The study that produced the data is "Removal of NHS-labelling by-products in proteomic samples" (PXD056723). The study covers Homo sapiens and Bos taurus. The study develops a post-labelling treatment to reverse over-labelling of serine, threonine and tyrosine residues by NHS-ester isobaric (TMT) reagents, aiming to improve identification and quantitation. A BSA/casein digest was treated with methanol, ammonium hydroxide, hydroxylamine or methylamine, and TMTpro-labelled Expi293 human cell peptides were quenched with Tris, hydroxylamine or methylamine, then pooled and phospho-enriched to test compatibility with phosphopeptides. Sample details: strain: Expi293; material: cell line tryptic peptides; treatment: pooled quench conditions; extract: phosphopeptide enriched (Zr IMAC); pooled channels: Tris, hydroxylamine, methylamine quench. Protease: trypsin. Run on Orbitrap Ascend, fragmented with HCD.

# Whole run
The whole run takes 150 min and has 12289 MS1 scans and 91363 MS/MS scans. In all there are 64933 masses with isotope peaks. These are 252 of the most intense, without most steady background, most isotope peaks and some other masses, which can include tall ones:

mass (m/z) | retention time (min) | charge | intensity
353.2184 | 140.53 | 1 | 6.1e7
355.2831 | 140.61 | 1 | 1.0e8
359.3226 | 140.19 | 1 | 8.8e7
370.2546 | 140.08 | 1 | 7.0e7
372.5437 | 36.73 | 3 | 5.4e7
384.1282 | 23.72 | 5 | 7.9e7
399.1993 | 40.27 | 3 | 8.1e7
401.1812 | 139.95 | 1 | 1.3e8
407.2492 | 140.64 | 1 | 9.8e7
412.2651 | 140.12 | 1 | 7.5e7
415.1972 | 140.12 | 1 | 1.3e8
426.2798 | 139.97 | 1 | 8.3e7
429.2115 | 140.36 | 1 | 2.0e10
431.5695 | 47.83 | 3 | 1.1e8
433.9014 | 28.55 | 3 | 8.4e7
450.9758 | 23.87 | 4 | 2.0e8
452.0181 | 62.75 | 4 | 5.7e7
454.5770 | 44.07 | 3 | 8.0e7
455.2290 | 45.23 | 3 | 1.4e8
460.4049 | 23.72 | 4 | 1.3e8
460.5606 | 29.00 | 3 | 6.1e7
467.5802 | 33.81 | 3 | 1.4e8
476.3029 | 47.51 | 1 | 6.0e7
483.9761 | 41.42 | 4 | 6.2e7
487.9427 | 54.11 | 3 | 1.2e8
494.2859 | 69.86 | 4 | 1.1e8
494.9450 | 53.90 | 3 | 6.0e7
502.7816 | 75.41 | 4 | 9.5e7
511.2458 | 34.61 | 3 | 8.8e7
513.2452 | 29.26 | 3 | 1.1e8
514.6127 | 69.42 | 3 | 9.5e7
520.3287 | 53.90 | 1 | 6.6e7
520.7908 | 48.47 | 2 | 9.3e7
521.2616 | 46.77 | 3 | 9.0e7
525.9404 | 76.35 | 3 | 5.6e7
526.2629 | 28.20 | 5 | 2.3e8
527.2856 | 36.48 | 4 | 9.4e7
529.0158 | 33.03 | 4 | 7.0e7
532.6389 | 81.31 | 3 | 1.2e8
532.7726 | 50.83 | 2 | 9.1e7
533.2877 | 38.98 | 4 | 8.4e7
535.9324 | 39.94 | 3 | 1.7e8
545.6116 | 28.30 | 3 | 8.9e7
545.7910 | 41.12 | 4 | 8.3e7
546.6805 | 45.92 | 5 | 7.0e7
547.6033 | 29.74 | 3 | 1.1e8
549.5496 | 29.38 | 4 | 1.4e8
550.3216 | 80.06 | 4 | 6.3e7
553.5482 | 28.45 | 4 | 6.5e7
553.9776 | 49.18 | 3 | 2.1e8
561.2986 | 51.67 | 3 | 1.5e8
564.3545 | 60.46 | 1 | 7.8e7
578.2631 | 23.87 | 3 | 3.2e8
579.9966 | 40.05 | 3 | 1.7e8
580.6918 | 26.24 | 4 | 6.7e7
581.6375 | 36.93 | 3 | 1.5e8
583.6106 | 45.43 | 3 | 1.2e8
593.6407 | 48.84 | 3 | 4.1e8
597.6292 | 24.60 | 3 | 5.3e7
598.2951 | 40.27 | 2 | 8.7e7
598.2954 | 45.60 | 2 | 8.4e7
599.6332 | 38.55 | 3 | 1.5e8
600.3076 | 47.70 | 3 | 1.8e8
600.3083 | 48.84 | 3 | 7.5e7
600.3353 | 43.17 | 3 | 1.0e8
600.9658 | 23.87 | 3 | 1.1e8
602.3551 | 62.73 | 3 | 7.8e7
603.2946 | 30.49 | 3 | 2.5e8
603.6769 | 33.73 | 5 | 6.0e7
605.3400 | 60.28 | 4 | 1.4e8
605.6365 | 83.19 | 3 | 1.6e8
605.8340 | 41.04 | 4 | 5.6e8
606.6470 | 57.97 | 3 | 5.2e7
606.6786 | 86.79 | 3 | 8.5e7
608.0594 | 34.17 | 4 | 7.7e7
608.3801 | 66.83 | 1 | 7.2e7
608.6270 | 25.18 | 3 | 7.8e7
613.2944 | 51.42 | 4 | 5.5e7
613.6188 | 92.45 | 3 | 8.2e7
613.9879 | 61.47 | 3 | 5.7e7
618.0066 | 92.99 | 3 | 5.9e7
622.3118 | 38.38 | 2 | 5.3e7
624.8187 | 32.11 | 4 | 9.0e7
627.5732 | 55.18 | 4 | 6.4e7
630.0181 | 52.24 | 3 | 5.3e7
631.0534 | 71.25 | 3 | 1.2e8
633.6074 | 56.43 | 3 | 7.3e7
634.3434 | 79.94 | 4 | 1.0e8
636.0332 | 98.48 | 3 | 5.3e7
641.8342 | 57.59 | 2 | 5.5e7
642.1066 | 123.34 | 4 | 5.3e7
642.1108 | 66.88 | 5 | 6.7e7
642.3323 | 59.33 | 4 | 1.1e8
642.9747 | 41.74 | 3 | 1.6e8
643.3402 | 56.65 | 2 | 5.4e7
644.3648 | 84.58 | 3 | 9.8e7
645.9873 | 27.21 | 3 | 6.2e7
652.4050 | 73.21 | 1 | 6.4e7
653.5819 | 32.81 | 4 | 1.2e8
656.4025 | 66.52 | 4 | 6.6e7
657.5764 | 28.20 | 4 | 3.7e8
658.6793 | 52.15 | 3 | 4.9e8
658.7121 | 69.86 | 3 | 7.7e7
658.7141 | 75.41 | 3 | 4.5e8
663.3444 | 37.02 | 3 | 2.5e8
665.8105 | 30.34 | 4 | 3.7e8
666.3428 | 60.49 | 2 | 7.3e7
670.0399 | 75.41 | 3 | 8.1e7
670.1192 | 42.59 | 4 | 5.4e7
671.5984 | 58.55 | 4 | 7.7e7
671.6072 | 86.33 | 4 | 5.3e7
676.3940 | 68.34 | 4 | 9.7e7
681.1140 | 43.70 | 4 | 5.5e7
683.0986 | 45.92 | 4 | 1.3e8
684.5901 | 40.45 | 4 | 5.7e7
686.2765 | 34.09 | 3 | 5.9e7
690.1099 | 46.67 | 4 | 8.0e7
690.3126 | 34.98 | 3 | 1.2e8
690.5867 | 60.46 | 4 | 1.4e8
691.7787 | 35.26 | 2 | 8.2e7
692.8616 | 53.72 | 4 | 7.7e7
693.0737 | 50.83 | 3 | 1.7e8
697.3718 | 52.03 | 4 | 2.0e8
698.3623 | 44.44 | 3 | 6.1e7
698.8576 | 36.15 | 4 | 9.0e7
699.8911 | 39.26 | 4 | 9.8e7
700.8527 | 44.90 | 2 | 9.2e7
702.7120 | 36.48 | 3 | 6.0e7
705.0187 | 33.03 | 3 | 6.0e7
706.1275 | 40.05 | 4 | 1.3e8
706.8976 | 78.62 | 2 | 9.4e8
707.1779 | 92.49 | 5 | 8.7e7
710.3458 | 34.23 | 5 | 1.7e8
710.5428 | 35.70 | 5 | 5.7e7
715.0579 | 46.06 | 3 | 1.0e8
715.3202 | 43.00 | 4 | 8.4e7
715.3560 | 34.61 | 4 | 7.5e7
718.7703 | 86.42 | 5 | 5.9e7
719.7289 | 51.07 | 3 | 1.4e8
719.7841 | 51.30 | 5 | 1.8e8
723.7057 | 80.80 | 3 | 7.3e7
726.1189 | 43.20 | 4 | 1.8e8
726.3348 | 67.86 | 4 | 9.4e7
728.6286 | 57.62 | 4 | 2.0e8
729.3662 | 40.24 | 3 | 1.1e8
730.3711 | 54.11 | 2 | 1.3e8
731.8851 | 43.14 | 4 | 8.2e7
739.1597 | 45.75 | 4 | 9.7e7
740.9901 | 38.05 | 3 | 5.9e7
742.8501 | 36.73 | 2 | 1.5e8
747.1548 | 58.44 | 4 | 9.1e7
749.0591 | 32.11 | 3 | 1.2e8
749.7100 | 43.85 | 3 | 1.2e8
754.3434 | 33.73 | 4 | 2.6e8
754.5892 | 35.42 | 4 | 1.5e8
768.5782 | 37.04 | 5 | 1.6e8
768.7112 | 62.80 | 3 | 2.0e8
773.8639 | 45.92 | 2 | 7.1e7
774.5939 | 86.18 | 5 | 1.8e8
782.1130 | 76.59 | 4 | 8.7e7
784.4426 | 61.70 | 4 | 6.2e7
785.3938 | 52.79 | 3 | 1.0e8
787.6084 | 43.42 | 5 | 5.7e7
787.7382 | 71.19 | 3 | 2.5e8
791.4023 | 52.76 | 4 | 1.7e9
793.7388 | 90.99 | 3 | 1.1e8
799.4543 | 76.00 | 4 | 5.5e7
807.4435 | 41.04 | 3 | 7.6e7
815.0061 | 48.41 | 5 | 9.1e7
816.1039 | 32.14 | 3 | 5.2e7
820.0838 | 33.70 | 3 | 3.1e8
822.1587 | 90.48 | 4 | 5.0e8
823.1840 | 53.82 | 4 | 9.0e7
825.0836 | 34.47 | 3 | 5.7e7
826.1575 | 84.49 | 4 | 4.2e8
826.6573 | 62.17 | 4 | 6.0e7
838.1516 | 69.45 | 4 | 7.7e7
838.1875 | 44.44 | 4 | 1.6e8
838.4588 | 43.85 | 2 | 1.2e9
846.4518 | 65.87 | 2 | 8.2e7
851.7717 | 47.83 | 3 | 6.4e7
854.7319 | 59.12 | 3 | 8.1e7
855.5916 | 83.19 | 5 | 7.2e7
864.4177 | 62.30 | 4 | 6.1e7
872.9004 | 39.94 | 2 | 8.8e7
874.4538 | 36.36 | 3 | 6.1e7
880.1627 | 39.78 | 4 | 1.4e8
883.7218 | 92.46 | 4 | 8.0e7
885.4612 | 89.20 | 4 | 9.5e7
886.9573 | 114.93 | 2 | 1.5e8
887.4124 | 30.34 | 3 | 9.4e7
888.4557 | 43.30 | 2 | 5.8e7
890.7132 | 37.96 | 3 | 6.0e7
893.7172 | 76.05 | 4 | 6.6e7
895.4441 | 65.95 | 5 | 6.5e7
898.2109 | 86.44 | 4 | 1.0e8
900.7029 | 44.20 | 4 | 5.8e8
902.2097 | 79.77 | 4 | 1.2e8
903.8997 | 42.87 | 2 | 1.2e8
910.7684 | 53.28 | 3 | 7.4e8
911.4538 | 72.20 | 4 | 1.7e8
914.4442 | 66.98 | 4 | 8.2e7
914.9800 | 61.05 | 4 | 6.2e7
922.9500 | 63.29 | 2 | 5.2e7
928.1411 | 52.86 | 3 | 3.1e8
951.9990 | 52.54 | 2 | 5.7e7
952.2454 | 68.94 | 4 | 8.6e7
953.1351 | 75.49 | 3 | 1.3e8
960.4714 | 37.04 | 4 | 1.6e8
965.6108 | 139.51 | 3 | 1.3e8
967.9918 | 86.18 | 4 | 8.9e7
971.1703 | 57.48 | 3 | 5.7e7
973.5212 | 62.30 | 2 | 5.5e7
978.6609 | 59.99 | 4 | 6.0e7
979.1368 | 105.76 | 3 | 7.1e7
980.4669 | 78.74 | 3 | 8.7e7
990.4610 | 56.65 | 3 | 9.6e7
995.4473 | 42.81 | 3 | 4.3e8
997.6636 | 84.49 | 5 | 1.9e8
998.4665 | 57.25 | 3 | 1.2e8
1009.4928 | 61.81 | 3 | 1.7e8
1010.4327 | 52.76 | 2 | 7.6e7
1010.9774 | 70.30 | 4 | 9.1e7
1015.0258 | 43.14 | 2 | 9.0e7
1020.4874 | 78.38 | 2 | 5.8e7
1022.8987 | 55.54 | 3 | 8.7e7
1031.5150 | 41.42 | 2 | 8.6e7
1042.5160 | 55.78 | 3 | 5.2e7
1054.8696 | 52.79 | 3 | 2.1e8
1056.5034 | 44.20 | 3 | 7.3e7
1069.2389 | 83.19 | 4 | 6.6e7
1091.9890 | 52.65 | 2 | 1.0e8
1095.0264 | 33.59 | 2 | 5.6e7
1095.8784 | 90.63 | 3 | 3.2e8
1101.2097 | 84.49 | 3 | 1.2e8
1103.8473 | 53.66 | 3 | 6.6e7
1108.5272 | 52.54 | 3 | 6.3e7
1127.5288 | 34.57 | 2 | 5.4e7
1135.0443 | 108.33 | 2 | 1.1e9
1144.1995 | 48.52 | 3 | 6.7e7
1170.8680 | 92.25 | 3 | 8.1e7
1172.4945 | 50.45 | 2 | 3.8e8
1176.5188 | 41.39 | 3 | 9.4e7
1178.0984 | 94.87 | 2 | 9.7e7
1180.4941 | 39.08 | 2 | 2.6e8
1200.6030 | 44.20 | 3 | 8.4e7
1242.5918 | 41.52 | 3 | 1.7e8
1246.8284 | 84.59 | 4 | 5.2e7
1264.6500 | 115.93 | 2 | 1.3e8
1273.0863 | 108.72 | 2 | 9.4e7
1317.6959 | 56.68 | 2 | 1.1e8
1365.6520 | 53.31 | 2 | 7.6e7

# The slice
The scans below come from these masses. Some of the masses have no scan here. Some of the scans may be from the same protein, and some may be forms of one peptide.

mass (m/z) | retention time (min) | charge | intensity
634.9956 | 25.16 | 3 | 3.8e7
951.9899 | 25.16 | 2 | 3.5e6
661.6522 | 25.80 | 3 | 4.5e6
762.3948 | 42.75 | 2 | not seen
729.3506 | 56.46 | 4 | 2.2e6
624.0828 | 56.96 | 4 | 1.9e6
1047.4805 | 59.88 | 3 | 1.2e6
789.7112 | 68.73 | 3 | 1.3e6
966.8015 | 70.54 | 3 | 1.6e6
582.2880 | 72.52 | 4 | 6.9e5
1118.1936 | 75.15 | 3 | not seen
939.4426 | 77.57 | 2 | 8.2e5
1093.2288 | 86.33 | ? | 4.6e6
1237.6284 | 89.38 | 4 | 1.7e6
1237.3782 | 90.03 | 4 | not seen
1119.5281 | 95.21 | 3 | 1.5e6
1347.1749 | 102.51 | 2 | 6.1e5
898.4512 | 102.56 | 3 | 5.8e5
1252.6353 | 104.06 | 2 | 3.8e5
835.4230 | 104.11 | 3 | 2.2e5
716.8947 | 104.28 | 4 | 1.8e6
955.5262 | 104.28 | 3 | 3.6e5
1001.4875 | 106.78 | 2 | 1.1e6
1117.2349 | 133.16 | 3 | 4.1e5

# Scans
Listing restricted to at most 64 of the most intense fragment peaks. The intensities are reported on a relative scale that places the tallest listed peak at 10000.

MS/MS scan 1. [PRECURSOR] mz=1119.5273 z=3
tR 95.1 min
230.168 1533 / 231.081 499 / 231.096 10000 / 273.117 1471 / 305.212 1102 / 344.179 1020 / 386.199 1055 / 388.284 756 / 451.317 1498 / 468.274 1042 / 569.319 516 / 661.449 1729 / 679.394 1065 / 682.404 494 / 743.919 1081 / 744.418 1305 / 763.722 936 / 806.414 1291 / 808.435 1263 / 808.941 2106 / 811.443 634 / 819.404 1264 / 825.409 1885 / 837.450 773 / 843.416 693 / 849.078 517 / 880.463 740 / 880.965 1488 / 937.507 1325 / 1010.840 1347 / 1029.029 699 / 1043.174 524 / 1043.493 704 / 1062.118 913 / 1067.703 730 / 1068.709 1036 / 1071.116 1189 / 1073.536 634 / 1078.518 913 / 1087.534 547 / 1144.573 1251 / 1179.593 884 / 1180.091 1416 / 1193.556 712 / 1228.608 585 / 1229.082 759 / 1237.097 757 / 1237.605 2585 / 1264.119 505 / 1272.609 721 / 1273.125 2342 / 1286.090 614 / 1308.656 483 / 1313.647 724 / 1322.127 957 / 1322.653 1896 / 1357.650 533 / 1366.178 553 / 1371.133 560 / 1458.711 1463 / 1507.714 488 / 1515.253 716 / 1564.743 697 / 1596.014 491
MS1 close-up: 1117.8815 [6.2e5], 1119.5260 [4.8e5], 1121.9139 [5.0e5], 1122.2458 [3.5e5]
Possible identities:
1) (tmtpro)-YTLENK(tmtpro)EEGSLS(ph)DTEADAVSGQLPD	85%
2) (tmtpro)-YTLENK(tmtpro)EEGS(ph)LSDTEADAVSGQLPD	5%
3) (tmtpro)-YTLENK(tmtpro)EEGSLSDT(ph)EADAVSGQLPD	5%
Protein: Leucine-rich repeat-containing protein 47 (LRRC47, Q8N1G4)
Peak labels, taking the likeliest candidate:
231.096: y2
273.117: internal-SGQ
305.212: intact tag
344.179: y3
386.199: internal-SGQL
468.274: b1
569.319: b2
679.394: b6++
682.404: b3
743.919: b7++
744.418: b7++ 13C
808.435: b8++
808.941: b8++ 13C
811.443: b4
880.463: b10++
880.965: b10++ 13C
1029.029: b13-H3PO4++
1179.593: b16-H3PO4++
1180.091: b16-H3PO4++ 13C
1237.097: b17-H3PO4++
1272.609: b18-H3PO4++
1286.090: b17++
1371.133: b19++

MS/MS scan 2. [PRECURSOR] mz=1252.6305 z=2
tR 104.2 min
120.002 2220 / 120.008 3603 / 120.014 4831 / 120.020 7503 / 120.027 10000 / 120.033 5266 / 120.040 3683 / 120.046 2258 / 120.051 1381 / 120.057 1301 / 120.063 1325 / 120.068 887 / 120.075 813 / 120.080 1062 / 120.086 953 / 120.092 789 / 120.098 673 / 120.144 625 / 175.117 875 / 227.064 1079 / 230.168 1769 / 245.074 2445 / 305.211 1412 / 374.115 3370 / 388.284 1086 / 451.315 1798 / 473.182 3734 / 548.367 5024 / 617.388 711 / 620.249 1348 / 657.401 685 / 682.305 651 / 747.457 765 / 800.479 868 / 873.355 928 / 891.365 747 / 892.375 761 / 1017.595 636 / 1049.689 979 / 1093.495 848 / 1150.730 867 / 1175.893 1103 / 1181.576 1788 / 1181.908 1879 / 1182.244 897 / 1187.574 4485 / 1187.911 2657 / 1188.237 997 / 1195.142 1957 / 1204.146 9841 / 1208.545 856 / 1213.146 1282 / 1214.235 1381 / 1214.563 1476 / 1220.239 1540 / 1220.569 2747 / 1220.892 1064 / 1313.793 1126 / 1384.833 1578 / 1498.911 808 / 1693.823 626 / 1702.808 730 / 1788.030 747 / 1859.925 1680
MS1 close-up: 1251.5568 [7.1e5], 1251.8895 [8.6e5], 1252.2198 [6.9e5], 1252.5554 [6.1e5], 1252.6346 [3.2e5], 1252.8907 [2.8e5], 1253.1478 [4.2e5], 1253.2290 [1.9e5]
Possible identities:
1) (ac)-SDEVFSTTLAYTK(tmtpro)S(ph)PK(tmtpro)	99%
Protein: Microtubule-associated protein 9 (MAP9, Q49MG5)
Peak labels:
120.080: F immonium
227.064: b2-H2O
245.074: b2
305.211: intact tag
374.115: b3
451.315: y1
473.182: b4
548.367: y2
617.388: y3-H3PO4
620.249: b5
891.365: b8-H2O
892.375: b8-H2O 13C
1049.689: y4-H3PO4
1093.495: b10
1150.730: y5-H3PO4
1313.793: y6-H3PO4
1384.833: y7-H3PO4

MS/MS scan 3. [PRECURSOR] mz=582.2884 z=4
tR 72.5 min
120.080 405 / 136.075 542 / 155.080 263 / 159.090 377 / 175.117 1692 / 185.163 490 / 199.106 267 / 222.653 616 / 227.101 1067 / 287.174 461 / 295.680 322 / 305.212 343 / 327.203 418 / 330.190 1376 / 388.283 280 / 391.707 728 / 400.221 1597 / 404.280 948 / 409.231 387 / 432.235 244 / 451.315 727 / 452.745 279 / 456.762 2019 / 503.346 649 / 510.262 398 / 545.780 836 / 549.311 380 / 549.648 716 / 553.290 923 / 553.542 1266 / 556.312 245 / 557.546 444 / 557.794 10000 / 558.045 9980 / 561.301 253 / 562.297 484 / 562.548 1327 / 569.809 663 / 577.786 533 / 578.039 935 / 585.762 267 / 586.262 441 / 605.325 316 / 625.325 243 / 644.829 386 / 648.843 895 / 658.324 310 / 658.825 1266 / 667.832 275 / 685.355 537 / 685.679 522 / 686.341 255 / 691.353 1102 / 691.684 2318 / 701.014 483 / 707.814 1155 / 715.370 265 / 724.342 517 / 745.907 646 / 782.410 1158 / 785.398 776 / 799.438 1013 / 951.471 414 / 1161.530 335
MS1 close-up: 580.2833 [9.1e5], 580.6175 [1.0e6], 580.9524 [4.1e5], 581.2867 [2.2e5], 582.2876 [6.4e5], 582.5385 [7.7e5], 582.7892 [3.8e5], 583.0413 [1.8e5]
Possible identities:
1) (tmtpro)-RES(ph)WSSAPELPEELRR	90%
2) (tmtpro)-RESWS(ph)SAPELPEELRR	5%
Protein: Ras-associating and dilute domain-containing protein (RADIL, Q96JH8)
Peak labels, taking the likeliest candidate:
159.090: W immonium
175.117: y1
199.106: internal-PE-CO
222.653: y3++
227.101: internal-PE
287.174: y4++
295.680: b2++
305.212: intact tag
330.190: b3-H3PO4++
391.707: y6-NH3++
400.221: y6++
456.762: y7++
510.262: b6-H3PO4++
545.780: b7-H3PO4++
556.312: y4-NH3
557.794: parent-H3PO4++++
558.045: parent-H3PO4++++ 13C
561.301: y9-NH3++
569.809: y9++
577.786: parent-H2O++++
578.039: parent-H2O++++ 13C
585.762: b7-H2O++
605.325: y10++
625.325: internal-PEELR
648.843: y11++
658.825: b9-H3PO4++
685.355: y5-NH3
707.814: b9++
715.370: b10-H3PO4++
782.410: y6-NH3
785.398: y13++
799.438: y6

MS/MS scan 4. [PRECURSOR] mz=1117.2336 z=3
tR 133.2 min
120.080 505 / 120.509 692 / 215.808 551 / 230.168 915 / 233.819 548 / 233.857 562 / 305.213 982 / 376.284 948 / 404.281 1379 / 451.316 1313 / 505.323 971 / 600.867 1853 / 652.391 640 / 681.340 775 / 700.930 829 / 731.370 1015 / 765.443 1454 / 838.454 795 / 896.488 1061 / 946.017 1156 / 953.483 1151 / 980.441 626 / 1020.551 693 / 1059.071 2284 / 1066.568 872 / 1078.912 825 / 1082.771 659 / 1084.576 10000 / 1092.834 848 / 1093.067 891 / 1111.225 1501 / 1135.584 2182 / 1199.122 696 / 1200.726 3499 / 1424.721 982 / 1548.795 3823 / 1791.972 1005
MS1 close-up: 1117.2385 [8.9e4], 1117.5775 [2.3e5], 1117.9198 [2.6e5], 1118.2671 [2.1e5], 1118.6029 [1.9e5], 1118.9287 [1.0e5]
Possible identities:
1) (tmtpro)-VTFGEDLS(ph)PEVFDESLPANTPLRK(tmtpro)	99%
Protein: Cell division cycle-associated protein 2 (CDCA2, Q69YH5)
Peak labels:
120.080: F immonium
305.213: intact tag
376.284: a1
404.281: b1
451.316: y1
505.323: b2
600.867: y8++
652.391: b3
700.930: y10++
765.443: y11++
838.454: b5
896.488: y13++
946.017: y14++
953.483: b6
1059.071: y16++
1066.568: b7
1084.576: parent-H3PO4+++
1111.225: parent-H2O+++
1135.584: b8-H3PO4
1199.122: y18++
1200.726: y8
1424.721: y23-H3PO4++
1791.972: y13

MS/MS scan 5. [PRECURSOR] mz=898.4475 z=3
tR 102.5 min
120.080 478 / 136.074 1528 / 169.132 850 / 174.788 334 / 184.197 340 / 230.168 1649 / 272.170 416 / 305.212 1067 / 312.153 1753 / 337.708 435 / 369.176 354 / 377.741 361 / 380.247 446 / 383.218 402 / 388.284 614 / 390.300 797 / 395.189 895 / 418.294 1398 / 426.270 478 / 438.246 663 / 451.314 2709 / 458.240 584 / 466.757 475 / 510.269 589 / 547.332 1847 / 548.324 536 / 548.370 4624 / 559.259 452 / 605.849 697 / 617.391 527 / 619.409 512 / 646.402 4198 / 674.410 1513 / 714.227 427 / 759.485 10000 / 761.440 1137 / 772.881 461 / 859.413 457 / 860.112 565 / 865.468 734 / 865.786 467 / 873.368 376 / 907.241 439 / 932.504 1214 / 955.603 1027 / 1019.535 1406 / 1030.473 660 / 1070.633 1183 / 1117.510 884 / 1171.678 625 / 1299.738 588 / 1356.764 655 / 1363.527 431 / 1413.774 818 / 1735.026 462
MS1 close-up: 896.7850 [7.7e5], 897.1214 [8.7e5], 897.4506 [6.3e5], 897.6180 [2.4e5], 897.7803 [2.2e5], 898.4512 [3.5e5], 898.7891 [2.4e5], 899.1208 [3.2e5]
Possible identities:
1) (tmtpro)-IEVLPVDTGAGGYSGNSGS(ph)PK(tmtpro)	99%
Protein: USP6 N-terminal-like protein (USP6NL, Q92738)
Peak labels:
136.074: Y immonium
305.212: intact tag
312.153: internal-PVD
337.708: y4-H3PO4++
390.300: a1
418.294: b1
438.246: y6-H3PO4++
451.314: y1
466.757: y7-H3PO4++
510.269: y8-H3PO4++
547.332: b2
548.370: y2
559.259: y8++
617.391: y3-H3PO4
646.402: b3
674.410: y4-H3PO4
759.485: b4
761.440: y5-H3PO4
859.413: y5
865.786: parent-H3PO4+++
932.504: y7-H3PO4
955.603: b6
1019.535: y8-H3PO4
1030.473: y7
1070.633: b7
1117.510: y8
1171.678: b8
1299.738: b10
1356.764: b11
1413.774: b12

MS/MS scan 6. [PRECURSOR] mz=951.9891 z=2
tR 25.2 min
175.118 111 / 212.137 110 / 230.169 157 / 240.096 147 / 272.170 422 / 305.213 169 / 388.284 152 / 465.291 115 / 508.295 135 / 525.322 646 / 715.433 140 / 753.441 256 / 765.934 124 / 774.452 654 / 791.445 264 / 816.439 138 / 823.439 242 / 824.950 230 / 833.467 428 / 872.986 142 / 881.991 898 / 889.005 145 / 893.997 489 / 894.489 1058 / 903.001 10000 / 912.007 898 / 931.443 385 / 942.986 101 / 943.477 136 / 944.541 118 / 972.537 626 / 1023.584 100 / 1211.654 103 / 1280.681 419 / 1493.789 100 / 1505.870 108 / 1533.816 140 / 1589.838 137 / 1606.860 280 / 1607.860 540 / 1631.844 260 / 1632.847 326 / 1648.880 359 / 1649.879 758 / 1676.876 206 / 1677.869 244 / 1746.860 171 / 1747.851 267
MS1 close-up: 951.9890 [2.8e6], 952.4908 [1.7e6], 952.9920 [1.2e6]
Possible identities:
1) (ac)-SQPGQK(tmtpro)PAAS(ph)PRPR	90%
Protein: Isoform 5 of Calpastatin (CAST, P20810-5)
Peak labels:
175.118: y1
240.096: b2-H2O
272.170: y2
305.213: intact tag
508.295: y4-NH3
525.322: y4
715.433: internal-PGQK(tmtpro)
774.452: y12-H3PO4++
823.439: y12++
833.467: y8-H3PO4
903.001: parent-H3PO4++
931.443: y8
942.986: parent-H2O++
943.477: parent-NH3++
944.541: a6
972.537: b6
1211.654: b9
1280.681: b10-H3PO4

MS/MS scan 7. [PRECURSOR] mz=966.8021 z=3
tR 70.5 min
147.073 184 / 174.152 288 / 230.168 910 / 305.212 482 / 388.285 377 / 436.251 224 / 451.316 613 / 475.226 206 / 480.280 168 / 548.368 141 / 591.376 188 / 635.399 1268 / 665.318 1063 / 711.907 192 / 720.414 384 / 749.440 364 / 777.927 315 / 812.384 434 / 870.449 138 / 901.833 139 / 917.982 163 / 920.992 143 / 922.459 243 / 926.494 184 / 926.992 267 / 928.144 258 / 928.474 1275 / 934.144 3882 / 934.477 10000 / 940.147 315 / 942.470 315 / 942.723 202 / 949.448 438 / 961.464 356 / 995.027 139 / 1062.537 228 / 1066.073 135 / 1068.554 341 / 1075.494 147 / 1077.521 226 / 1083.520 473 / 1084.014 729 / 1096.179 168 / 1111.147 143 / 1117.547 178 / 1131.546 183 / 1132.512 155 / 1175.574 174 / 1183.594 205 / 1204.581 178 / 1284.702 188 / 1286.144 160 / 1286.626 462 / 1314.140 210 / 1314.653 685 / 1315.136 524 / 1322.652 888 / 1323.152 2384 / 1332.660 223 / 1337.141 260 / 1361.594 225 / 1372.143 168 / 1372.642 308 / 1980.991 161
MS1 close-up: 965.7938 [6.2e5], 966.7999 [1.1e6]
Possible identities:
1) (tmtpro)-MNDFHIS(ph)DDEEK(tmtpro)NPSK(tmtpro)	99%
Protein: Microtubule-associated protein 9 (MAP9, Q49MG5)
Peak labels:
305.212: intact tag
436.251: b1
451.316: y1
475.226: b5++
591.376: y5++
635.399: y3
665.318: b3
711.907: y7-NH3++
720.414: y7++
749.440: y4
777.927: y8++
812.384: b4
926.494: y11-H3PO4++
926.992: y11-H3PO4++ 13C
934.144: parent-H3PO4+++
934.477: parent-H3PO4+++ 13C
949.448: b5
995.027: y12-H3PO4++
1062.537: b6
1068.554: y13-H3PO4++
1075.494: b12++
1083.520: b13-H3PO4++
1084.014: b13-H3PO4++ 13C
1117.547: y13++
1131.546: b7-H3PO4
1132.512: b13++
1361.594: b9-H3PO4

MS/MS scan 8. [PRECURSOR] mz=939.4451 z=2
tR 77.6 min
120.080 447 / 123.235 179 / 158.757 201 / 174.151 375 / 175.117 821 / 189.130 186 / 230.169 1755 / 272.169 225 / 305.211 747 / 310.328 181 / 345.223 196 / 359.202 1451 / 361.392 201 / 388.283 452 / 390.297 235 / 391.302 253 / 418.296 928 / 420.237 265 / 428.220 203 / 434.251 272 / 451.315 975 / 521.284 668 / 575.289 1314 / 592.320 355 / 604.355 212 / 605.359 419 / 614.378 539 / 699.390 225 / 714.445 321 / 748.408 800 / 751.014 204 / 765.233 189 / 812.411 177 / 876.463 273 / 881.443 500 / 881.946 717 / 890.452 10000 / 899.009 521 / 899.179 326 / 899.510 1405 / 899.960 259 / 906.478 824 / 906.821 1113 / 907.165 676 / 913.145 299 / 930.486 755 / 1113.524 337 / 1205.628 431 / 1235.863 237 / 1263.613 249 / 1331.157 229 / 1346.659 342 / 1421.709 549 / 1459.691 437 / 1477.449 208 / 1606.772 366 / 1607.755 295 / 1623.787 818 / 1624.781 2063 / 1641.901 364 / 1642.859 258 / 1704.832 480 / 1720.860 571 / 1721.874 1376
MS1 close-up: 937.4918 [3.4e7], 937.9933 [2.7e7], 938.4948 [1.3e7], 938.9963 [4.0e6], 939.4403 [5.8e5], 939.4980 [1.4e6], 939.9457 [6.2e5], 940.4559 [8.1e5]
Possible identities:
1) (tmtpro)-ESNLQLTDFS(ph)PSR	99%
Protein: Actin maturation protease (ACTMAP, Q5BKX5)
Peak labels:
120.080: F immonium
175.117: y1
305.211: intact tag
359.202: y3
428.220: y4-H3PO4
434.251: b1
521.284: b2
575.289: y5-H3PO4
748.408: b4
876.463: b5
890.452: parent-H3PO4++
1205.628: b8
1346.659: y12-H3PO4
1421.709: b10-H3PO4

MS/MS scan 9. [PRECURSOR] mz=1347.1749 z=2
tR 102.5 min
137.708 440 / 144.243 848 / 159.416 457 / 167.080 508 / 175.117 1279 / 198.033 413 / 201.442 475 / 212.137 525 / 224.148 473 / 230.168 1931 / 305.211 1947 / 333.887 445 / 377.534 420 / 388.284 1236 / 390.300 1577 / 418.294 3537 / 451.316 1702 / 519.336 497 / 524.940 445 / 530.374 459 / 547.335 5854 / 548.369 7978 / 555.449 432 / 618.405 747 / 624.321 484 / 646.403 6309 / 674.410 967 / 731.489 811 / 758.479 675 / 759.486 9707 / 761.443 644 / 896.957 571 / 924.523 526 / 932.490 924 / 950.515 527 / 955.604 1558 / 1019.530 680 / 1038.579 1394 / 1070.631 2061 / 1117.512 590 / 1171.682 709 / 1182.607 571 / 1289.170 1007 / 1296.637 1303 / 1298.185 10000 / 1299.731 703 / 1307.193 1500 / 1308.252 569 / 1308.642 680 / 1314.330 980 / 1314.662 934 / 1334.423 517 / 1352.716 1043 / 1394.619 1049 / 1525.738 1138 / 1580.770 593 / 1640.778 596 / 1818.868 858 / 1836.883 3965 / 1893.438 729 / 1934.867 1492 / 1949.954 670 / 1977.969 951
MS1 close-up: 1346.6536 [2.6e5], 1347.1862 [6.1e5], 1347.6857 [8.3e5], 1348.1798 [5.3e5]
The same neutral mass as scan 5, at another charge and at about the same time. Recurring here: that scan's b4, b6, b7, b8, b10, y1, y2 and y8.
Possible identities:
1) (tmtpro)-IEVLPVDTGAGGYSGNSGS(ph)PK(tmtpro)	95%
Protein: USP6 N-terminal-like protein (USP6NL, Q92738)
Peak labels:
305.211: intact tag
390.300: a1
418.294: b1
451.316: y1
519.336: a2
547.335: b2
548.369: y2
618.405: a3
646.403: b3
674.410: y4-H3PO4
731.489: a4
759.486: b4
761.443: y5-H3PO4
955.604: b6
1019.530: y8-H3PO4
1070.631: b7
1117.512: y8
1171.682: b8
1182.607: y9-H3PO4
1296.637: y11-H3PO4
1298.185: parent-H3PO4++
1299.731: b10
1394.619: y11
1525.738: y14-H3PO4
1640.778: y15-H3PO4
1836.883: y17-H3PO4
1934.867: y17
1949.954: y18-H3PO4

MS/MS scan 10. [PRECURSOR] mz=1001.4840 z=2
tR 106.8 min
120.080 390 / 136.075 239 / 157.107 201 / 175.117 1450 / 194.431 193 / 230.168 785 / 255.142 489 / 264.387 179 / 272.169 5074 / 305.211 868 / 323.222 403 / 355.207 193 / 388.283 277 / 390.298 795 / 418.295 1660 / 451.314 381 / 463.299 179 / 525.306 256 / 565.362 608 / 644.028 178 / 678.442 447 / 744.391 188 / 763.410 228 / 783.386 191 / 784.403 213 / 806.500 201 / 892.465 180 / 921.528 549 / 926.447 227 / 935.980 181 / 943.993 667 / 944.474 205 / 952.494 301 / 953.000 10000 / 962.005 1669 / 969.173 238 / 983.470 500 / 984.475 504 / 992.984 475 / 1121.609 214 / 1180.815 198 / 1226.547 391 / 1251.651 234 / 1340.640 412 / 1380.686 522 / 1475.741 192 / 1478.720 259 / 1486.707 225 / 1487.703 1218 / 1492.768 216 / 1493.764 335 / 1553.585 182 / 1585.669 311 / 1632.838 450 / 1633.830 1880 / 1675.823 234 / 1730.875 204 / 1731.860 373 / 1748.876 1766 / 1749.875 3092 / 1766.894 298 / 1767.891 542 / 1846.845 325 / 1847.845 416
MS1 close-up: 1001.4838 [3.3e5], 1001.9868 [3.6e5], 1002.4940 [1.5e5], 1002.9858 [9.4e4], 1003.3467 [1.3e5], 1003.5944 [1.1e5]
Possible identities:
1) (tmtpro)-IFLGADAEEEIGT(ph)PR	99%
Protein: Retinoblastoma-like protein 1 (RBL1, P28749)
Peak labels:
120.080: F immonium
157.107: y1-H2O
175.117: y1
255.142: y2-NH3
272.169: y2
305.211: intact tag
355.207: y3-H3PO4
390.298: a1
418.295: b1
525.306: y5-H3PO4
565.362: b2
678.442: b3
783.386: y7-H3PO4
806.500: b5
921.528: b6
952.494: parent-H3PO4++
983.470: y9-H3PO4
984.475: y9-H3PO4 13C
1121.609: b8
1226.547: y12-H3PO4
1486.707: y14-H3PO4
1492.768: b11
1493.764: b11 13C
1632.838: b13-H3PO4

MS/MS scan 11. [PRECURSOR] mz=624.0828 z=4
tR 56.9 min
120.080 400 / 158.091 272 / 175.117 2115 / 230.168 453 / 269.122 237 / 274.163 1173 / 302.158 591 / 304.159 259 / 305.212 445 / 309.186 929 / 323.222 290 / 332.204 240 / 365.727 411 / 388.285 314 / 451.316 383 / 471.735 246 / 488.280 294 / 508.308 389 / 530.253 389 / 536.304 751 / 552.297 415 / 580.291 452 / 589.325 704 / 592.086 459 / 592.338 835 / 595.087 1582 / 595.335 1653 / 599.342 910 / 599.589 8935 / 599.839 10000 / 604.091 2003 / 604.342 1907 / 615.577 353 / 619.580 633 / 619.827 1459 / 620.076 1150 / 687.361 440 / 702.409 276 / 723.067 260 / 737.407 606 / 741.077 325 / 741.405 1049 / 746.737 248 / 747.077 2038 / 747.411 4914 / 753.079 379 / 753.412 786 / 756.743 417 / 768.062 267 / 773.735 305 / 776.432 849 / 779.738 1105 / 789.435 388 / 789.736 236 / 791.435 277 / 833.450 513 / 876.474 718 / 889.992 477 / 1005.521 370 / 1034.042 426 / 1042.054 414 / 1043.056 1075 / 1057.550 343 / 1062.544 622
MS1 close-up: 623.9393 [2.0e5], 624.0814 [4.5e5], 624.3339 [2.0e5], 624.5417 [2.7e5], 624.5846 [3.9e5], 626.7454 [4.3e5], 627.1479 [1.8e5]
Possible identities:
1) (tmtpro)-RSS(ph)LNGK(tmtpro)GESSLTALER	50%
2) (tmtpro)-RS(ph)SLNGK(tmtpro)GESSLTALER	45%
Protein: Cell division cycle-associated protein 2 (CDCA2, Q69YH5)
Peak labels, taking the likeliest candidate:
158.091: y1-NH3
175.117: y1
304.159: y2
305.212: intact tag
309.186: b3-H3PO4++
365.727: b4-H3PO4++
471.735: b5++
488.280: y4
589.325: y5
599.589: parent-H3PO4++++
599.839: parent-H3PO4++++ 13C
619.580: parent-H2O++++
619.827: parent-NH3++++
620.076: parent-NH3++++ 13C
702.409: y6
773.735: b16+++
776.432: y12++
789.435: y7
833.450: y13++
876.474: y8
889.992: y14++
1005.521: y9
1062.544: y10

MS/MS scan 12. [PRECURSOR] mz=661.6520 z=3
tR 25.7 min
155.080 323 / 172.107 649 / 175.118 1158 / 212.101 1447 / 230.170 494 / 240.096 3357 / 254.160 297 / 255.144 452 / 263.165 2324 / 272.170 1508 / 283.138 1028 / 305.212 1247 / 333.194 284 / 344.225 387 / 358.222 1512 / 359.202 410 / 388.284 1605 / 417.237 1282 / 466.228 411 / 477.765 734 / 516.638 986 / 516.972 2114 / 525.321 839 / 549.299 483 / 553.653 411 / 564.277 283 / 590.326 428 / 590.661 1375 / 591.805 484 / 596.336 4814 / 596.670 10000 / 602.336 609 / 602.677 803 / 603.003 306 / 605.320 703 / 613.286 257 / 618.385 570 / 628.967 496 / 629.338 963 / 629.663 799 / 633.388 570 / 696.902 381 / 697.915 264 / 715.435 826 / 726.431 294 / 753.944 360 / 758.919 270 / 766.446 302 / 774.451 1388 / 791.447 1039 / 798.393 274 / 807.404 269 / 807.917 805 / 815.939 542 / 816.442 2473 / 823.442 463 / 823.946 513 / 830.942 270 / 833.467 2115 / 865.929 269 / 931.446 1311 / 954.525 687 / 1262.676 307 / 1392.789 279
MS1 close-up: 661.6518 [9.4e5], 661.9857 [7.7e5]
Against scan 6, the neutral mass is about 79.97 Da heavier. The peaks in common include that scan's y1, y2, y4, y8 and y12++.
Possible identities:
1) (ac)-S(ph)QPGQK(tmtpro)PAAS(ph)PRPR	99%
Protein: Isoform 5 of Calpastatin (CAST, P20810-5)
Peak labels:
175.118: y1
240.096: b2-H3PO4
254.160: y2-H2O
255.144: y2-NH3
263.165: y4++
272.170: y2
283.138: internal-QPG
305.212: intact tag
333.194: y6-H3PO4++
417.237: y8-H3PO4++
466.228: y8++
477.765: b6-H3PO4++
525.321: y4
549.299: y12+++
618.385: internal-GQK(tmtpro)
633.388: y9-H3PO4++
715.435: internal-PGQK(tmtpro)
774.451: y12-H3PO4++
807.404: b12-H3PO4++
823.442: y12++
823.946: y12++ 13C
833.467: y8-H3PO4
931.446: y8
954.525: b6-H3PO4

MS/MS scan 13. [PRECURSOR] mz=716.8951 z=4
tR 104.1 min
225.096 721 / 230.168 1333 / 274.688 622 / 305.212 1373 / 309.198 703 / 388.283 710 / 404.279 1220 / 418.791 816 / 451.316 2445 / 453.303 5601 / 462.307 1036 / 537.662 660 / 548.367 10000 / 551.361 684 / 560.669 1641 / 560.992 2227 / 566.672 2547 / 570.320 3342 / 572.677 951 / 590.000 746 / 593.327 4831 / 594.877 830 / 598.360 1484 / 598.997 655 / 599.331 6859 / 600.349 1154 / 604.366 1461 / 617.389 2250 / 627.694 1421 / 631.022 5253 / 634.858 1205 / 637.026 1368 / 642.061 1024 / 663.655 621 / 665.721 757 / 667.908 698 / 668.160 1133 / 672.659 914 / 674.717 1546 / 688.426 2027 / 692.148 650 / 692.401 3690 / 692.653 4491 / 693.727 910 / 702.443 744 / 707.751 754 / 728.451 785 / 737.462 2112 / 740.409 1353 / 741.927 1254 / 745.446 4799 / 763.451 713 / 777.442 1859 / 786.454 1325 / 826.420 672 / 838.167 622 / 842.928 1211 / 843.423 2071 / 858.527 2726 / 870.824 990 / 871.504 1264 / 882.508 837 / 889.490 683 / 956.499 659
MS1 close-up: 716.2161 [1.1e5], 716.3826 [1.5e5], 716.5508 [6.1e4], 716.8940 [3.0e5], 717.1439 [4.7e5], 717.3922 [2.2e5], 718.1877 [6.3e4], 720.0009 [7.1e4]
Possible identities:
1) (tmtpro)-VK(tmtpro)S(ph)PVSLTAHSLIGAS(ph)PK(tmtpro)	99%
Protein: Retinoblastoma-like protein 1 (RBL1, P28749)
Peak labels:
225.096: internal-HS
274.688: y2++
305.212: intact tag
309.198: y3-H3PO4++
404.279: b1
418.791: b2++
451.316: y1
453.303: b3-H3PO4++
548.367: y2
551.361: b5-H3PO4++
570.320: b10+++
594.877: b6-H3PO4++
598.360: y9-H3PO4++
599.331: b11+++
600.349: b5++
617.389: y3-H3PO4
634.858: b6-H2O++
637.026: b12+++
674.717: b13+++
688.426: y4-H3PO4
692.401: parent-H3PO4++++
692.653: parent-H3PO4++++ 13C
693.727: b14+++
737.462: b9-H3PO4++
741.927: b8-H2O++
745.446: y5-H3PO4
777.442: b9-H2O++
786.454: b9++
843.423: y5
858.527: y6-H3PO4
882.508: y15-H3PO4++
889.490: b11-H2O++
956.499: y6

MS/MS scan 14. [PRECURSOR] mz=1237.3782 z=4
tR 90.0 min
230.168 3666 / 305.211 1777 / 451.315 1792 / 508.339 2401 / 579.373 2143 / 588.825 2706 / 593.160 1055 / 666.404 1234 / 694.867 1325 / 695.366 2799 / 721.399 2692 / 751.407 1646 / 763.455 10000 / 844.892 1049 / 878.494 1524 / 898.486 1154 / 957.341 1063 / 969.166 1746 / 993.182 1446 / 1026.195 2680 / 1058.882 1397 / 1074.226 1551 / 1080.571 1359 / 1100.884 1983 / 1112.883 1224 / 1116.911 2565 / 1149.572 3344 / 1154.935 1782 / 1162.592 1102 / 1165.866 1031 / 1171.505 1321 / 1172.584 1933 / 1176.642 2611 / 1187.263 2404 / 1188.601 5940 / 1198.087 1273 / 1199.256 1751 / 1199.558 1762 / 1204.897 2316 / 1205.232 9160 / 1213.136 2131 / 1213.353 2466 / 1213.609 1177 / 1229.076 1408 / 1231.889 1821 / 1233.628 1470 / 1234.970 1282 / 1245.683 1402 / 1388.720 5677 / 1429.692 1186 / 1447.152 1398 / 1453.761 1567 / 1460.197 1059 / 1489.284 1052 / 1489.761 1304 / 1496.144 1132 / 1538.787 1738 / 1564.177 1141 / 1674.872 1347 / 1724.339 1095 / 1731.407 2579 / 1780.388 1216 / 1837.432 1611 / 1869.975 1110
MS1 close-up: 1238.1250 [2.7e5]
Possible identities:
1) (tmtpro)-K(tmtpro)YTLENK(tmtpro)EEGS(ph)LSDTEADAVSGQLPDPTTNPSAGK(tmtpro)	10%
2) (tmtpro)-K(tmtpro)YTLENK(tmtpro)EEGSLS(ph)DTEADAVSGQLPDPTTNPSAGK(tmtpro)	10%
3) (tmtpro)-K(tmtpro)Y(ph)TLENK(tmtpro)EEGSLSDTEADAVSGQLPDPTTNPSAGK(tmtpro)	10%
4) (tmtpro)-K(tmtpro)YTLENK(tmtpro)EEGSLSDTEADAVS(ph)GQLPDPTTNPSAGK(tmtpro)	10%
Protein: Leucine-rich repeat-containing protein 47 (LRRC47, Q8N1G4), if the peptide is right
Peak labels, taking the likeliest candidate:
305.211: intact tag
451.315: y1
508.339: y2
579.373: y3
588.825: y9++
666.404: y4
694.867: y11++
751.407: y12++
763.455: y5
1176.642: y9
1388.720: y11

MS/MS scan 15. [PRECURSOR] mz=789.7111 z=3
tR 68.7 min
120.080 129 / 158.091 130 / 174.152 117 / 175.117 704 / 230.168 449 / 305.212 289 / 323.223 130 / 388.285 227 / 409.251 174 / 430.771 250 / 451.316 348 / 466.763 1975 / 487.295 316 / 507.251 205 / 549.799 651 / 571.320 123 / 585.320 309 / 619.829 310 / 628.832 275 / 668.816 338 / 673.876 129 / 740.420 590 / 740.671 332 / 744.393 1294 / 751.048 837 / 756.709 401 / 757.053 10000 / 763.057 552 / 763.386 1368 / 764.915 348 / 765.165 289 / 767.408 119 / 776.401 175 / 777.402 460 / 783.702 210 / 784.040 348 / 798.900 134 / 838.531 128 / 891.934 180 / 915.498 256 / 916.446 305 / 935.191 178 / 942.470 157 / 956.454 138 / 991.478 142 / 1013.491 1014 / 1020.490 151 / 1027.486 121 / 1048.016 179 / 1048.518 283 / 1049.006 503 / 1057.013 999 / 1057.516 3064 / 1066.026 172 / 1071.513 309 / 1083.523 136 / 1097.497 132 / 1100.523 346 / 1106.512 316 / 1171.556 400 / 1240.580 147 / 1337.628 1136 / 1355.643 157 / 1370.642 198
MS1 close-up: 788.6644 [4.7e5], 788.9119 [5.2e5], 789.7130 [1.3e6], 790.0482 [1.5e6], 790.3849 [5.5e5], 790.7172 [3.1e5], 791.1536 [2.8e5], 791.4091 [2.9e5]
Possible identities:
1) (tmtpro)-GWLRDPS(ph)ASPGDAGEQAIR	99%
Protein: Vinculin (VCL, P18206)
Peak labels:
158.091: y1-NH3
175.117: y1
305.212: intact tag
409.251: b4++
466.763: b5++
487.295: y4
507.251: y10++
549.799: b7-H3PO4++
585.320: b8-H3PO4++
628.832: b9-H3PO4++
668.816: b9-H2O++
744.393: y7
757.053: parent-H3PO4+++
763.386: b12-H3PO4++
783.702: parent-H2O+++
784.040: parent-NH3+++
798.900: b13-H3PO4++
891.934: b15-H3PO4++
915.498: b5-NH3
916.446: y9
991.478: b17-H3PO4++
1013.491: y10
1048.016: b18-H3PO4++
1048.518: b18-H3PO4++ 13C
1100.523: y11
1171.556: y12
1240.580: y13-H3PO4

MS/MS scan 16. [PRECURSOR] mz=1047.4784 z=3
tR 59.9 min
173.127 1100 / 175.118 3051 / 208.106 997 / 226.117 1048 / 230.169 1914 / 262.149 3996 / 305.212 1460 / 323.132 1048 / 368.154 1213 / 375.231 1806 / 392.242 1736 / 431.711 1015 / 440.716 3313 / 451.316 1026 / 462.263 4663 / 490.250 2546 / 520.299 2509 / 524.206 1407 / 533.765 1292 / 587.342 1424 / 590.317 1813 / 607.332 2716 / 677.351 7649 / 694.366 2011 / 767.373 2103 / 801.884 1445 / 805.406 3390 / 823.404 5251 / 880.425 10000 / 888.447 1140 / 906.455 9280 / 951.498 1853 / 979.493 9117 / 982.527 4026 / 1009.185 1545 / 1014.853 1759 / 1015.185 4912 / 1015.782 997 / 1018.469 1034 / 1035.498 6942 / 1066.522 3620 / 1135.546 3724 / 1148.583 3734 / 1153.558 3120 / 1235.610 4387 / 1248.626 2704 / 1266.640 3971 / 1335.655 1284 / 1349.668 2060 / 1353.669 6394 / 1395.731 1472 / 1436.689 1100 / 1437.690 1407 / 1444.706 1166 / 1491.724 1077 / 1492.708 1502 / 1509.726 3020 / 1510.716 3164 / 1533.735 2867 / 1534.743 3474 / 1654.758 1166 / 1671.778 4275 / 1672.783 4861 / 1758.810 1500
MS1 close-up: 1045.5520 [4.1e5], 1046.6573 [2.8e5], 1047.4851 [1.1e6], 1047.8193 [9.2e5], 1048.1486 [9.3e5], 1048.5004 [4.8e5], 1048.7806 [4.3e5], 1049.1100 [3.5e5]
Possible identities:
1) (tmtpro)-SQSSEGVSSLSSS(ph)PSNSLETQSQSLSR	95%
Protein: Ubiquitin conjugation factor E4 B (UBE4B, O95155)
Peak labels:
175.118: y1
262.149: y2
305.212: intact tag
375.231: y3
392.242: b1
462.263: y4
520.299: b2
590.317: y5
607.332: b3
677.351: y6
694.366: b4
767.373: y14++
801.884: y15-H3PO4++
805.406: y7
823.404: b5
880.425: b6
888.447: y8-H2O
906.455: y8
951.498: a7
979.493: b7
1018.469: y9-NH3
1035.498: y9
1066.522: b8
1135.546: b9-H2O
1148.583: y10
1153.558: b9
1235.610: y11
1248.626: b10-H2O
1266.640: b10
1335.655: b11-H2O
1353.669: b11
1436.689: y13
1437.690: y13 13C
1509.726: b13-H3PO4
1510.716: b13-H3PO4 13C
1533.735: y14
1534.743: y14 13C

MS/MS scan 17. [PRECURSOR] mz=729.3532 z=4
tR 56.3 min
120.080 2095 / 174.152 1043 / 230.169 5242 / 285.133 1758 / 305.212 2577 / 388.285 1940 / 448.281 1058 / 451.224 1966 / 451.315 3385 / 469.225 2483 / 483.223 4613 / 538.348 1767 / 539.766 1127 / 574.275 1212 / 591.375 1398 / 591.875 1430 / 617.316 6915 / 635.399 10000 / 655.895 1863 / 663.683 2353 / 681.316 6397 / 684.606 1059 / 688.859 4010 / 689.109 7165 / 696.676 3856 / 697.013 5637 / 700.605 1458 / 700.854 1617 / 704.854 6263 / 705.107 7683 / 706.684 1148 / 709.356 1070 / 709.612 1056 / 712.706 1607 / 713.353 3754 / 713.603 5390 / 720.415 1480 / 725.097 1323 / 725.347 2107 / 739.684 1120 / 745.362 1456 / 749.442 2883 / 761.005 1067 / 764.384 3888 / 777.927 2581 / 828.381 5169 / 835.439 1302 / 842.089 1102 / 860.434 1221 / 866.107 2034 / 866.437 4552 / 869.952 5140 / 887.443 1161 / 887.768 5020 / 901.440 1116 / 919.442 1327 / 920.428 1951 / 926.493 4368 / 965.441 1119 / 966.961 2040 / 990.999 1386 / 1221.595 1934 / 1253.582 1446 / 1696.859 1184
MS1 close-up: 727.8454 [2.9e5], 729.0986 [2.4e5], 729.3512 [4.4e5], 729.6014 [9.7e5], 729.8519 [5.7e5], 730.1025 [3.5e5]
Relative to scan 7, this peptide measures about 16.00 Da heavier. The peaks in common include that scan's y1, y3, y4, y5++, y7++ and y8++. Moved by the same mass, divided by the ion's charge: that scan's b3 to 681.316, b4 to 828.381, b5 to 965.441, b5++ to 483.223.
Possible identities:
1) (tmtpro)-M(ox)NDFHIS(ph)DDEEK(tmtpro)NPSK(tmtpro)	99%
Protein: Microtubule-associated protein 9 (MAP9, Q49MG5)
Peak labels:
120.080: F immonium
305.212: intact tag
451.315: y1
483.223: b5++
538.348: y2
539.766: b6++
574.275: b7-H3PO4++
591.375: y5++
591.875: y5++ 13C
617.316: b3-CH4SO
635.399: y3
655.895: y6++
681.316: b3
704.854: parent-H3PO4++++
705.107: parent-H3PO4++++ 13C
713.353: parent-CH4SO++++
713.603: parent-CH4SO++++ 13C
720.415: y7++
725.097: parent-NH3++++
725.347: parent-NH3++++ 13C
745.362: y13+++
749.442: y4
764.384: b4-CH4SO
777.927: y8++
828.381: b4
835.439: y9++
869.952: y10-H3PO4++
901.440: b5-CH4SO
926.493: y11-H3PO4++
965.441: b5
966.961: y11-NH3++

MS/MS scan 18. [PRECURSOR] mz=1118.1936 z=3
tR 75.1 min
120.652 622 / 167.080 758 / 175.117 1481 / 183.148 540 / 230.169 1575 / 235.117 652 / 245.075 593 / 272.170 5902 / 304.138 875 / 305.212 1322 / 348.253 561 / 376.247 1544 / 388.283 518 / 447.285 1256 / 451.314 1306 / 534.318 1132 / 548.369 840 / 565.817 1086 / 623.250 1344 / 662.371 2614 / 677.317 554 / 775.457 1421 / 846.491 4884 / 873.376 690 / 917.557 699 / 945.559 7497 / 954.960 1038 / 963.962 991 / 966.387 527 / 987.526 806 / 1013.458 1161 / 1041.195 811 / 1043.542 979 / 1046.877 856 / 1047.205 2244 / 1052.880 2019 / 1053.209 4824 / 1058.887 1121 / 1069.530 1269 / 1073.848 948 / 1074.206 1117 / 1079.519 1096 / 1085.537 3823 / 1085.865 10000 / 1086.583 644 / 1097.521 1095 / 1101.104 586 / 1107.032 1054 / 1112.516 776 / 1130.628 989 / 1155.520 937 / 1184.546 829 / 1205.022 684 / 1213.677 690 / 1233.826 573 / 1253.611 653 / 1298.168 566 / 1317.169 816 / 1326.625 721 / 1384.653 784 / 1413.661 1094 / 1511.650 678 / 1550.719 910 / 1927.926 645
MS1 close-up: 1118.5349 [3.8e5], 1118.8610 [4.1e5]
Possible identities:
1) (tmtpro)-AASQLAVPSTPLS(ph)PHSAASGTAAGSQPSS(ph)PR	50%
2) (tmtpro)-AASQLAVPST(ph)PLSPHSAASGTAAGSQPSS(ph)PR	25%
3) (tmtpro)-AASQLAVPS(ph)TPLSPHSAASGTAAGSQPSS(ph)PR	15%
Protein: Ubiquitin conjugation factor E4 B (UBE4B, O95155)
Peak labels, taking the likeliest candidate:
175.117: y1
235.117: internal-PH
272.170: y2
305.212: intact tag
348.253: a1
376.247: b1
447.285: b2
534.318: b3
623.250: y5
662.371: b4
775.457: b5
846.491: b6
873.376: y18++
945.559: b7
966.387: y9
1085.537: parent-H3PO4+++
1085.865: parent-H3PO4+++ 13C
1097.521: y12-H3PO4
1112.516: parent-NH3+++
1155.520: y24-H3PO4++
1184.546: y13-H3PO4
1213.677: b10-NH3
1326.625: y15-H3PO4
1413.661: y16-H3PO4
1511.650: y16
1550.719: y17-H3PO4

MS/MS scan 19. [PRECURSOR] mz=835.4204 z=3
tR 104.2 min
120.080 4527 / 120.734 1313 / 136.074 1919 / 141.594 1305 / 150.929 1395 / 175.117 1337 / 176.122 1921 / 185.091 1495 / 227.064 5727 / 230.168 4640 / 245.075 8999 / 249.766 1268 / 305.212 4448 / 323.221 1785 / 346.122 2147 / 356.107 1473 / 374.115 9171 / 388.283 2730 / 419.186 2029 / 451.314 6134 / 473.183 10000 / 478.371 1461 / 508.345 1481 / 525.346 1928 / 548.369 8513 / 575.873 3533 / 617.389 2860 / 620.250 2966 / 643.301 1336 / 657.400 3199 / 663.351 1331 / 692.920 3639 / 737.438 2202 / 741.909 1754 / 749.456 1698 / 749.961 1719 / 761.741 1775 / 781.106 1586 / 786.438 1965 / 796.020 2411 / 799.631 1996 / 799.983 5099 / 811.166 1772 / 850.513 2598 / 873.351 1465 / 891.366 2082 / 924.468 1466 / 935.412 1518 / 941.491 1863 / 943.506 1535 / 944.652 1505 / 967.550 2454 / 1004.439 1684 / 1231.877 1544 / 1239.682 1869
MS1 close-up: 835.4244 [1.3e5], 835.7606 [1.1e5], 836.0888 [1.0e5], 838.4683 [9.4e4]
Same neutral mass as scan 2, in a different charge state and at about the same time. Shared peaks include that scan's b2, b3, b4, b5, y1 and y2.
Possible identities:
1) (ac)-SDEVFSTTLAYTK(tmtpro)S(ph)PK(tmtpro)	99%
Protein: Microtubule-associated protein 9 (MAP9, Q49MG5)
Peak labels:
120.080: F immonium
136.074: Y immonium
227.064: b2-H2O
245.075: b2
305.212: intact tag
346.122: a3
356.107: b3-H2O
374.115: b3
451.314: y1
473.183: b4
525.346: y4-H3PO4++
548.369: y2
575.873: y5-H3PO4++
617.389: y3-H3PO4
620.250: b5
657.400: y6-H3PO4++
692.920: y7-H3PO4++
741.909: y7++
749.456: y8-H3PO4++
749.961: y8-H3PO4++ 13C
799.983: y9-H3PO4++
850.513: y10-H3PO4++
891.366: b8-H2O
967.550: y12-H3PO4++
1004.439: b9-H2O

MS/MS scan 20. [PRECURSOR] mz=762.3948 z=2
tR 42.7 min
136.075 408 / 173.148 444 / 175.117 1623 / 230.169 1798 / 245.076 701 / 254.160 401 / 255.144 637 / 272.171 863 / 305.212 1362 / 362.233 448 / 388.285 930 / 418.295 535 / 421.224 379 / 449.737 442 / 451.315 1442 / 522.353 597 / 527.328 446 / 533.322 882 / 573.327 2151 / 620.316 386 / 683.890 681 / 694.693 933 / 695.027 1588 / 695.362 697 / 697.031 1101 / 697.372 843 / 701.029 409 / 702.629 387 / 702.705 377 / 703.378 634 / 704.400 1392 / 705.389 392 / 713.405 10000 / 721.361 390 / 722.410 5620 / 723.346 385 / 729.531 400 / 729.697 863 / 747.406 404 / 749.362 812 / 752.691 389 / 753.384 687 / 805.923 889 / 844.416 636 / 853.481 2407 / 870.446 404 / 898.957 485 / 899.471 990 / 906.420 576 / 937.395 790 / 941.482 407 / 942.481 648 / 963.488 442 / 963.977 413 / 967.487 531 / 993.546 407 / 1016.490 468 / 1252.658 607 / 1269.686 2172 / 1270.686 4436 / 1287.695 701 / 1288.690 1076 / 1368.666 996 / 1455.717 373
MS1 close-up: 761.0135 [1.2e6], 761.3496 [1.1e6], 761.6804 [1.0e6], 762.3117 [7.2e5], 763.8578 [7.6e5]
Possible identities:
1) (tmtpro)-GAAS(ph)PTQAALPR	99%
Protein: Ras-associating and dilute domain-containing protein (RADIL, Q96JH8)
Peak labels:
175.117: y1
254.160: y2-H2O
255.144: y2-NH3
272.171: y2
305.212: intact tag
362.233: b1
527.328: y5
573.327: b4-H3PO4
713.405: parent-H3PO4++
753.384: parent-H2O++
853.481: y8
993.546: y10-H3PO4

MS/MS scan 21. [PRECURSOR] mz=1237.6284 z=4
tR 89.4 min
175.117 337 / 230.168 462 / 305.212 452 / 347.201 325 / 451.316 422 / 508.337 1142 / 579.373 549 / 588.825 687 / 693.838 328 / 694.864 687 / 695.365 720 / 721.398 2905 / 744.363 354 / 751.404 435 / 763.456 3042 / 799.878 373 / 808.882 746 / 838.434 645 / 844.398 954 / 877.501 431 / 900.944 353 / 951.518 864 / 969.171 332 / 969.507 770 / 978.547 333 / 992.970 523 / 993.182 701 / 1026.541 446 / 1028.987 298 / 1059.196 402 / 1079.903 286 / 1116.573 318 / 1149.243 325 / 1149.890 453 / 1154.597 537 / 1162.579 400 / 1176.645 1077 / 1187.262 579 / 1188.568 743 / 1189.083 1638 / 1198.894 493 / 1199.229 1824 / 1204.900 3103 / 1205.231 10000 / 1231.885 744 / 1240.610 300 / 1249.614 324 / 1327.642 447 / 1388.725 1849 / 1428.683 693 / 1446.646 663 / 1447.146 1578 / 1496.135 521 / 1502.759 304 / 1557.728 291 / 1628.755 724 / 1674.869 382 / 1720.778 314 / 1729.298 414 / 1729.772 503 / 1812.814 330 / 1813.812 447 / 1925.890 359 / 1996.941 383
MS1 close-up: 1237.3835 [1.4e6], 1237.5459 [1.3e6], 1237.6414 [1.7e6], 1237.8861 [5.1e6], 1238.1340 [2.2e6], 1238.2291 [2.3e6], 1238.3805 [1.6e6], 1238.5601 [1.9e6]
Possible identities:
1) (tmtpro)-K(tmtpro)YTLENK(tmtpro)EEGSLSDTEADAVS(ph)GQLPDPTTNPSAGK(tmtpro) with an M+1 precursor	20%
2) (tmtpro)-K(tmtpro)YTLENK(tmtpro)EEGSLS(ph)DTEADAVSGQLPDPTTNPSAGK(tmtpro) with an M+1 precursor	20%
3) (tmtpro)-K(tmtpro)YTLENK(tmtpro)EEGS(ph)LSDTEADAVSGQLPDPTTNPSAGK(tmtpro) with an M+1 precursor	15%
4) (tmtpro)-K(tmtpro)Y(ph)TLENK(tmtpro)EEGSLSDTEADAVSGQLPDPTTNPSAGK(tmtpro) with an M+1 precursor	15%
Protein: Leucine-rich repeat-containing protein 47 (LRRC47, Q8N1G4), if the peptide is right
Peak labels, taking the likeliest candidate:
305.212: intact tag
451.316: y1
508.337: y2
579.373: y3
588.825: y9++
694.864: y11++
695.365: y11++ 13C
751.404: y12++
763.456: y5
877.501: y6
978.547: y7
1149.243: b23+++
1176.645: y9
1388.725: y11

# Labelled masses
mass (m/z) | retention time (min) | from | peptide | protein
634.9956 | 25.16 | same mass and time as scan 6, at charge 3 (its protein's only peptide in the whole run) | (ac)-SQPGQK(tmtpro)PAAS(ph)PRPR | CAST (rests on one peptide)
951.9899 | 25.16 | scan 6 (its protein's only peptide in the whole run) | (ac)-SQPGQK(tmtpro)PAAS(ph)PRPR | CAST (rests on one peptide)
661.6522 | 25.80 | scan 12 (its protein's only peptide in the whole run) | (ac)-S(ph)QPGQK(tmtpro)PAAS(ph)PRPR | CAST (rests on one peptide)
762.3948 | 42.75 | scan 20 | (tmtpro)-GAAS(ph)PTQAALPR | RADIL
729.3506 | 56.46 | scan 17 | (tmtpro)-M(ox)NDFHIS(ph)DDEEK(tmtpro)NPSK(tmtpro) | MAP9
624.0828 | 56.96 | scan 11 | (tmtpro)-RSS(ph)LNGK(tmtpro)GESSLTALER (site uncertain) | CDCA2
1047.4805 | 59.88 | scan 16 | (tmtpro)-SQSSEGVSSLSSS(ph)PSNSLETQSQSLSR | UBE4B
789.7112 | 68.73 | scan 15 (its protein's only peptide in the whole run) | (tmtpro)-GWLRDPS(ph)ASPGDAGEQAIR | VCL (rests on one peptide)
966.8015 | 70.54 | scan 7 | (tmtpro)-MNDFHIS(ph)DDEEK(tmtpro)NPSK(tmtpro) | MAP9
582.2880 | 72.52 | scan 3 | (tmtpro)-RES(ph)WSSAPELPEELRR (site uncertain) | RADIL
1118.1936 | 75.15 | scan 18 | (tmtpro)-AASQLAVPSTPLS(ph)PHSAASGTAAGSQPSS(ph)PR (site uncertain) | UBE4B
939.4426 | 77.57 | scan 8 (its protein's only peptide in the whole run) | (tmtpro)-ESNLQLTDFS(ph)PSR | ACTMAP (rests on one peptide)
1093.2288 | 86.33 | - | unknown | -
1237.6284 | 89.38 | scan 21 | (tmtpro)-K(tmtpro)YTLENK(tmtpro)EEGSLSDTEADAVS(ph)GQLPDPTTNPSAGK(tmtpro) with an M+1 precursor (only a guess) | LRRC47, if the peptide is right
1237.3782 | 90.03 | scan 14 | (tmtpro)-K(tmtpro)YTLENK(tmtpro)EEGS(ph)LSDTEADAVSGQLPDPTTNPSAGK(tmtpro) (only a guess) | LRRC47, if the peptide is right
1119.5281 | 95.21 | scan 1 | (tmtpro)-YTLENK(tmtpro)EEGSLS(ph)DTEADAVSGQLPD (site uncertain) | LRRC47
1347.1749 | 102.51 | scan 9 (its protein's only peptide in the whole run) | (tmtpro)-IEVLPVDTGAGGYSGNSGS(ph)PK(tmtpro) | USP6NL (rests on one peptide)
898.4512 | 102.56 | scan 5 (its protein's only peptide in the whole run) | (tmtpro)-IEVLPVDTGAGGYSGNSGS(ph)PK(tmtpro) | USP6NL (rests on one peptide)
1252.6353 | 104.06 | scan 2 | (ac)-SDEVFSTTLAYTK(tmtpro)S(ph)PK(tmtpro) | MAP9
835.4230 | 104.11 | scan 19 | (ac)-SDEVFSTTLAYTK(tmtpro)S(ph)PK(tmtpro) | MAP9
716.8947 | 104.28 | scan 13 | (tmtpro)-VK(tmtpro)S(ph)PVSLTAHSLIGAS(ph)PK(tmtpro) | RBL1
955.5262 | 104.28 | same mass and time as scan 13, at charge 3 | (tmtpro)-VK(tmtpro)S(ph)PVSLTAHSLIGAS(ph)PK(tmtpro) | RBL1
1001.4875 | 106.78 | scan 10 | (tmtpro)-IFLGADAEEEIGT(ph)PR | RBL1
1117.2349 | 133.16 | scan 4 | (tmtpro)-VTFGEDLS(ph)PEVFDESLPANTPLRK(tmtpro) | CDCA2

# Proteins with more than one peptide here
- Scans 2, 7, 17 and 19: 2 peptides of Microtubule-associated protein 9 (MAP9, Q49MG5). These scans cover residues 2-17 and 73-88 of its 647 residues.
- Scans 3 and 20: 2 peptides of Ras-associating and dilute domain-containing protein (RADIL, Q96JH8). These scans cover residues 390-401 and 596-611 of its 1075 residues.
- Scans 4 and 11: 2 peptides of Cell division cycle-associated protein 2 (CDCA2, Q69YH5). These scans cover residues 393-416 and 998-1014 of its 1023 residues.
- Scans 10 and 13: 2 peptides of Retinoblastoma-like protein 1 (RBL1, P28749). These scans cover residues 320-334 and 747-764 of its 1068 residues.
- Scans 16 and 18: 2 peptides of Ubiquitin conjugation factor E4 B (UBE4B, O95155). These scans cover residues 76-102 and 299-329 of its 1302 residues.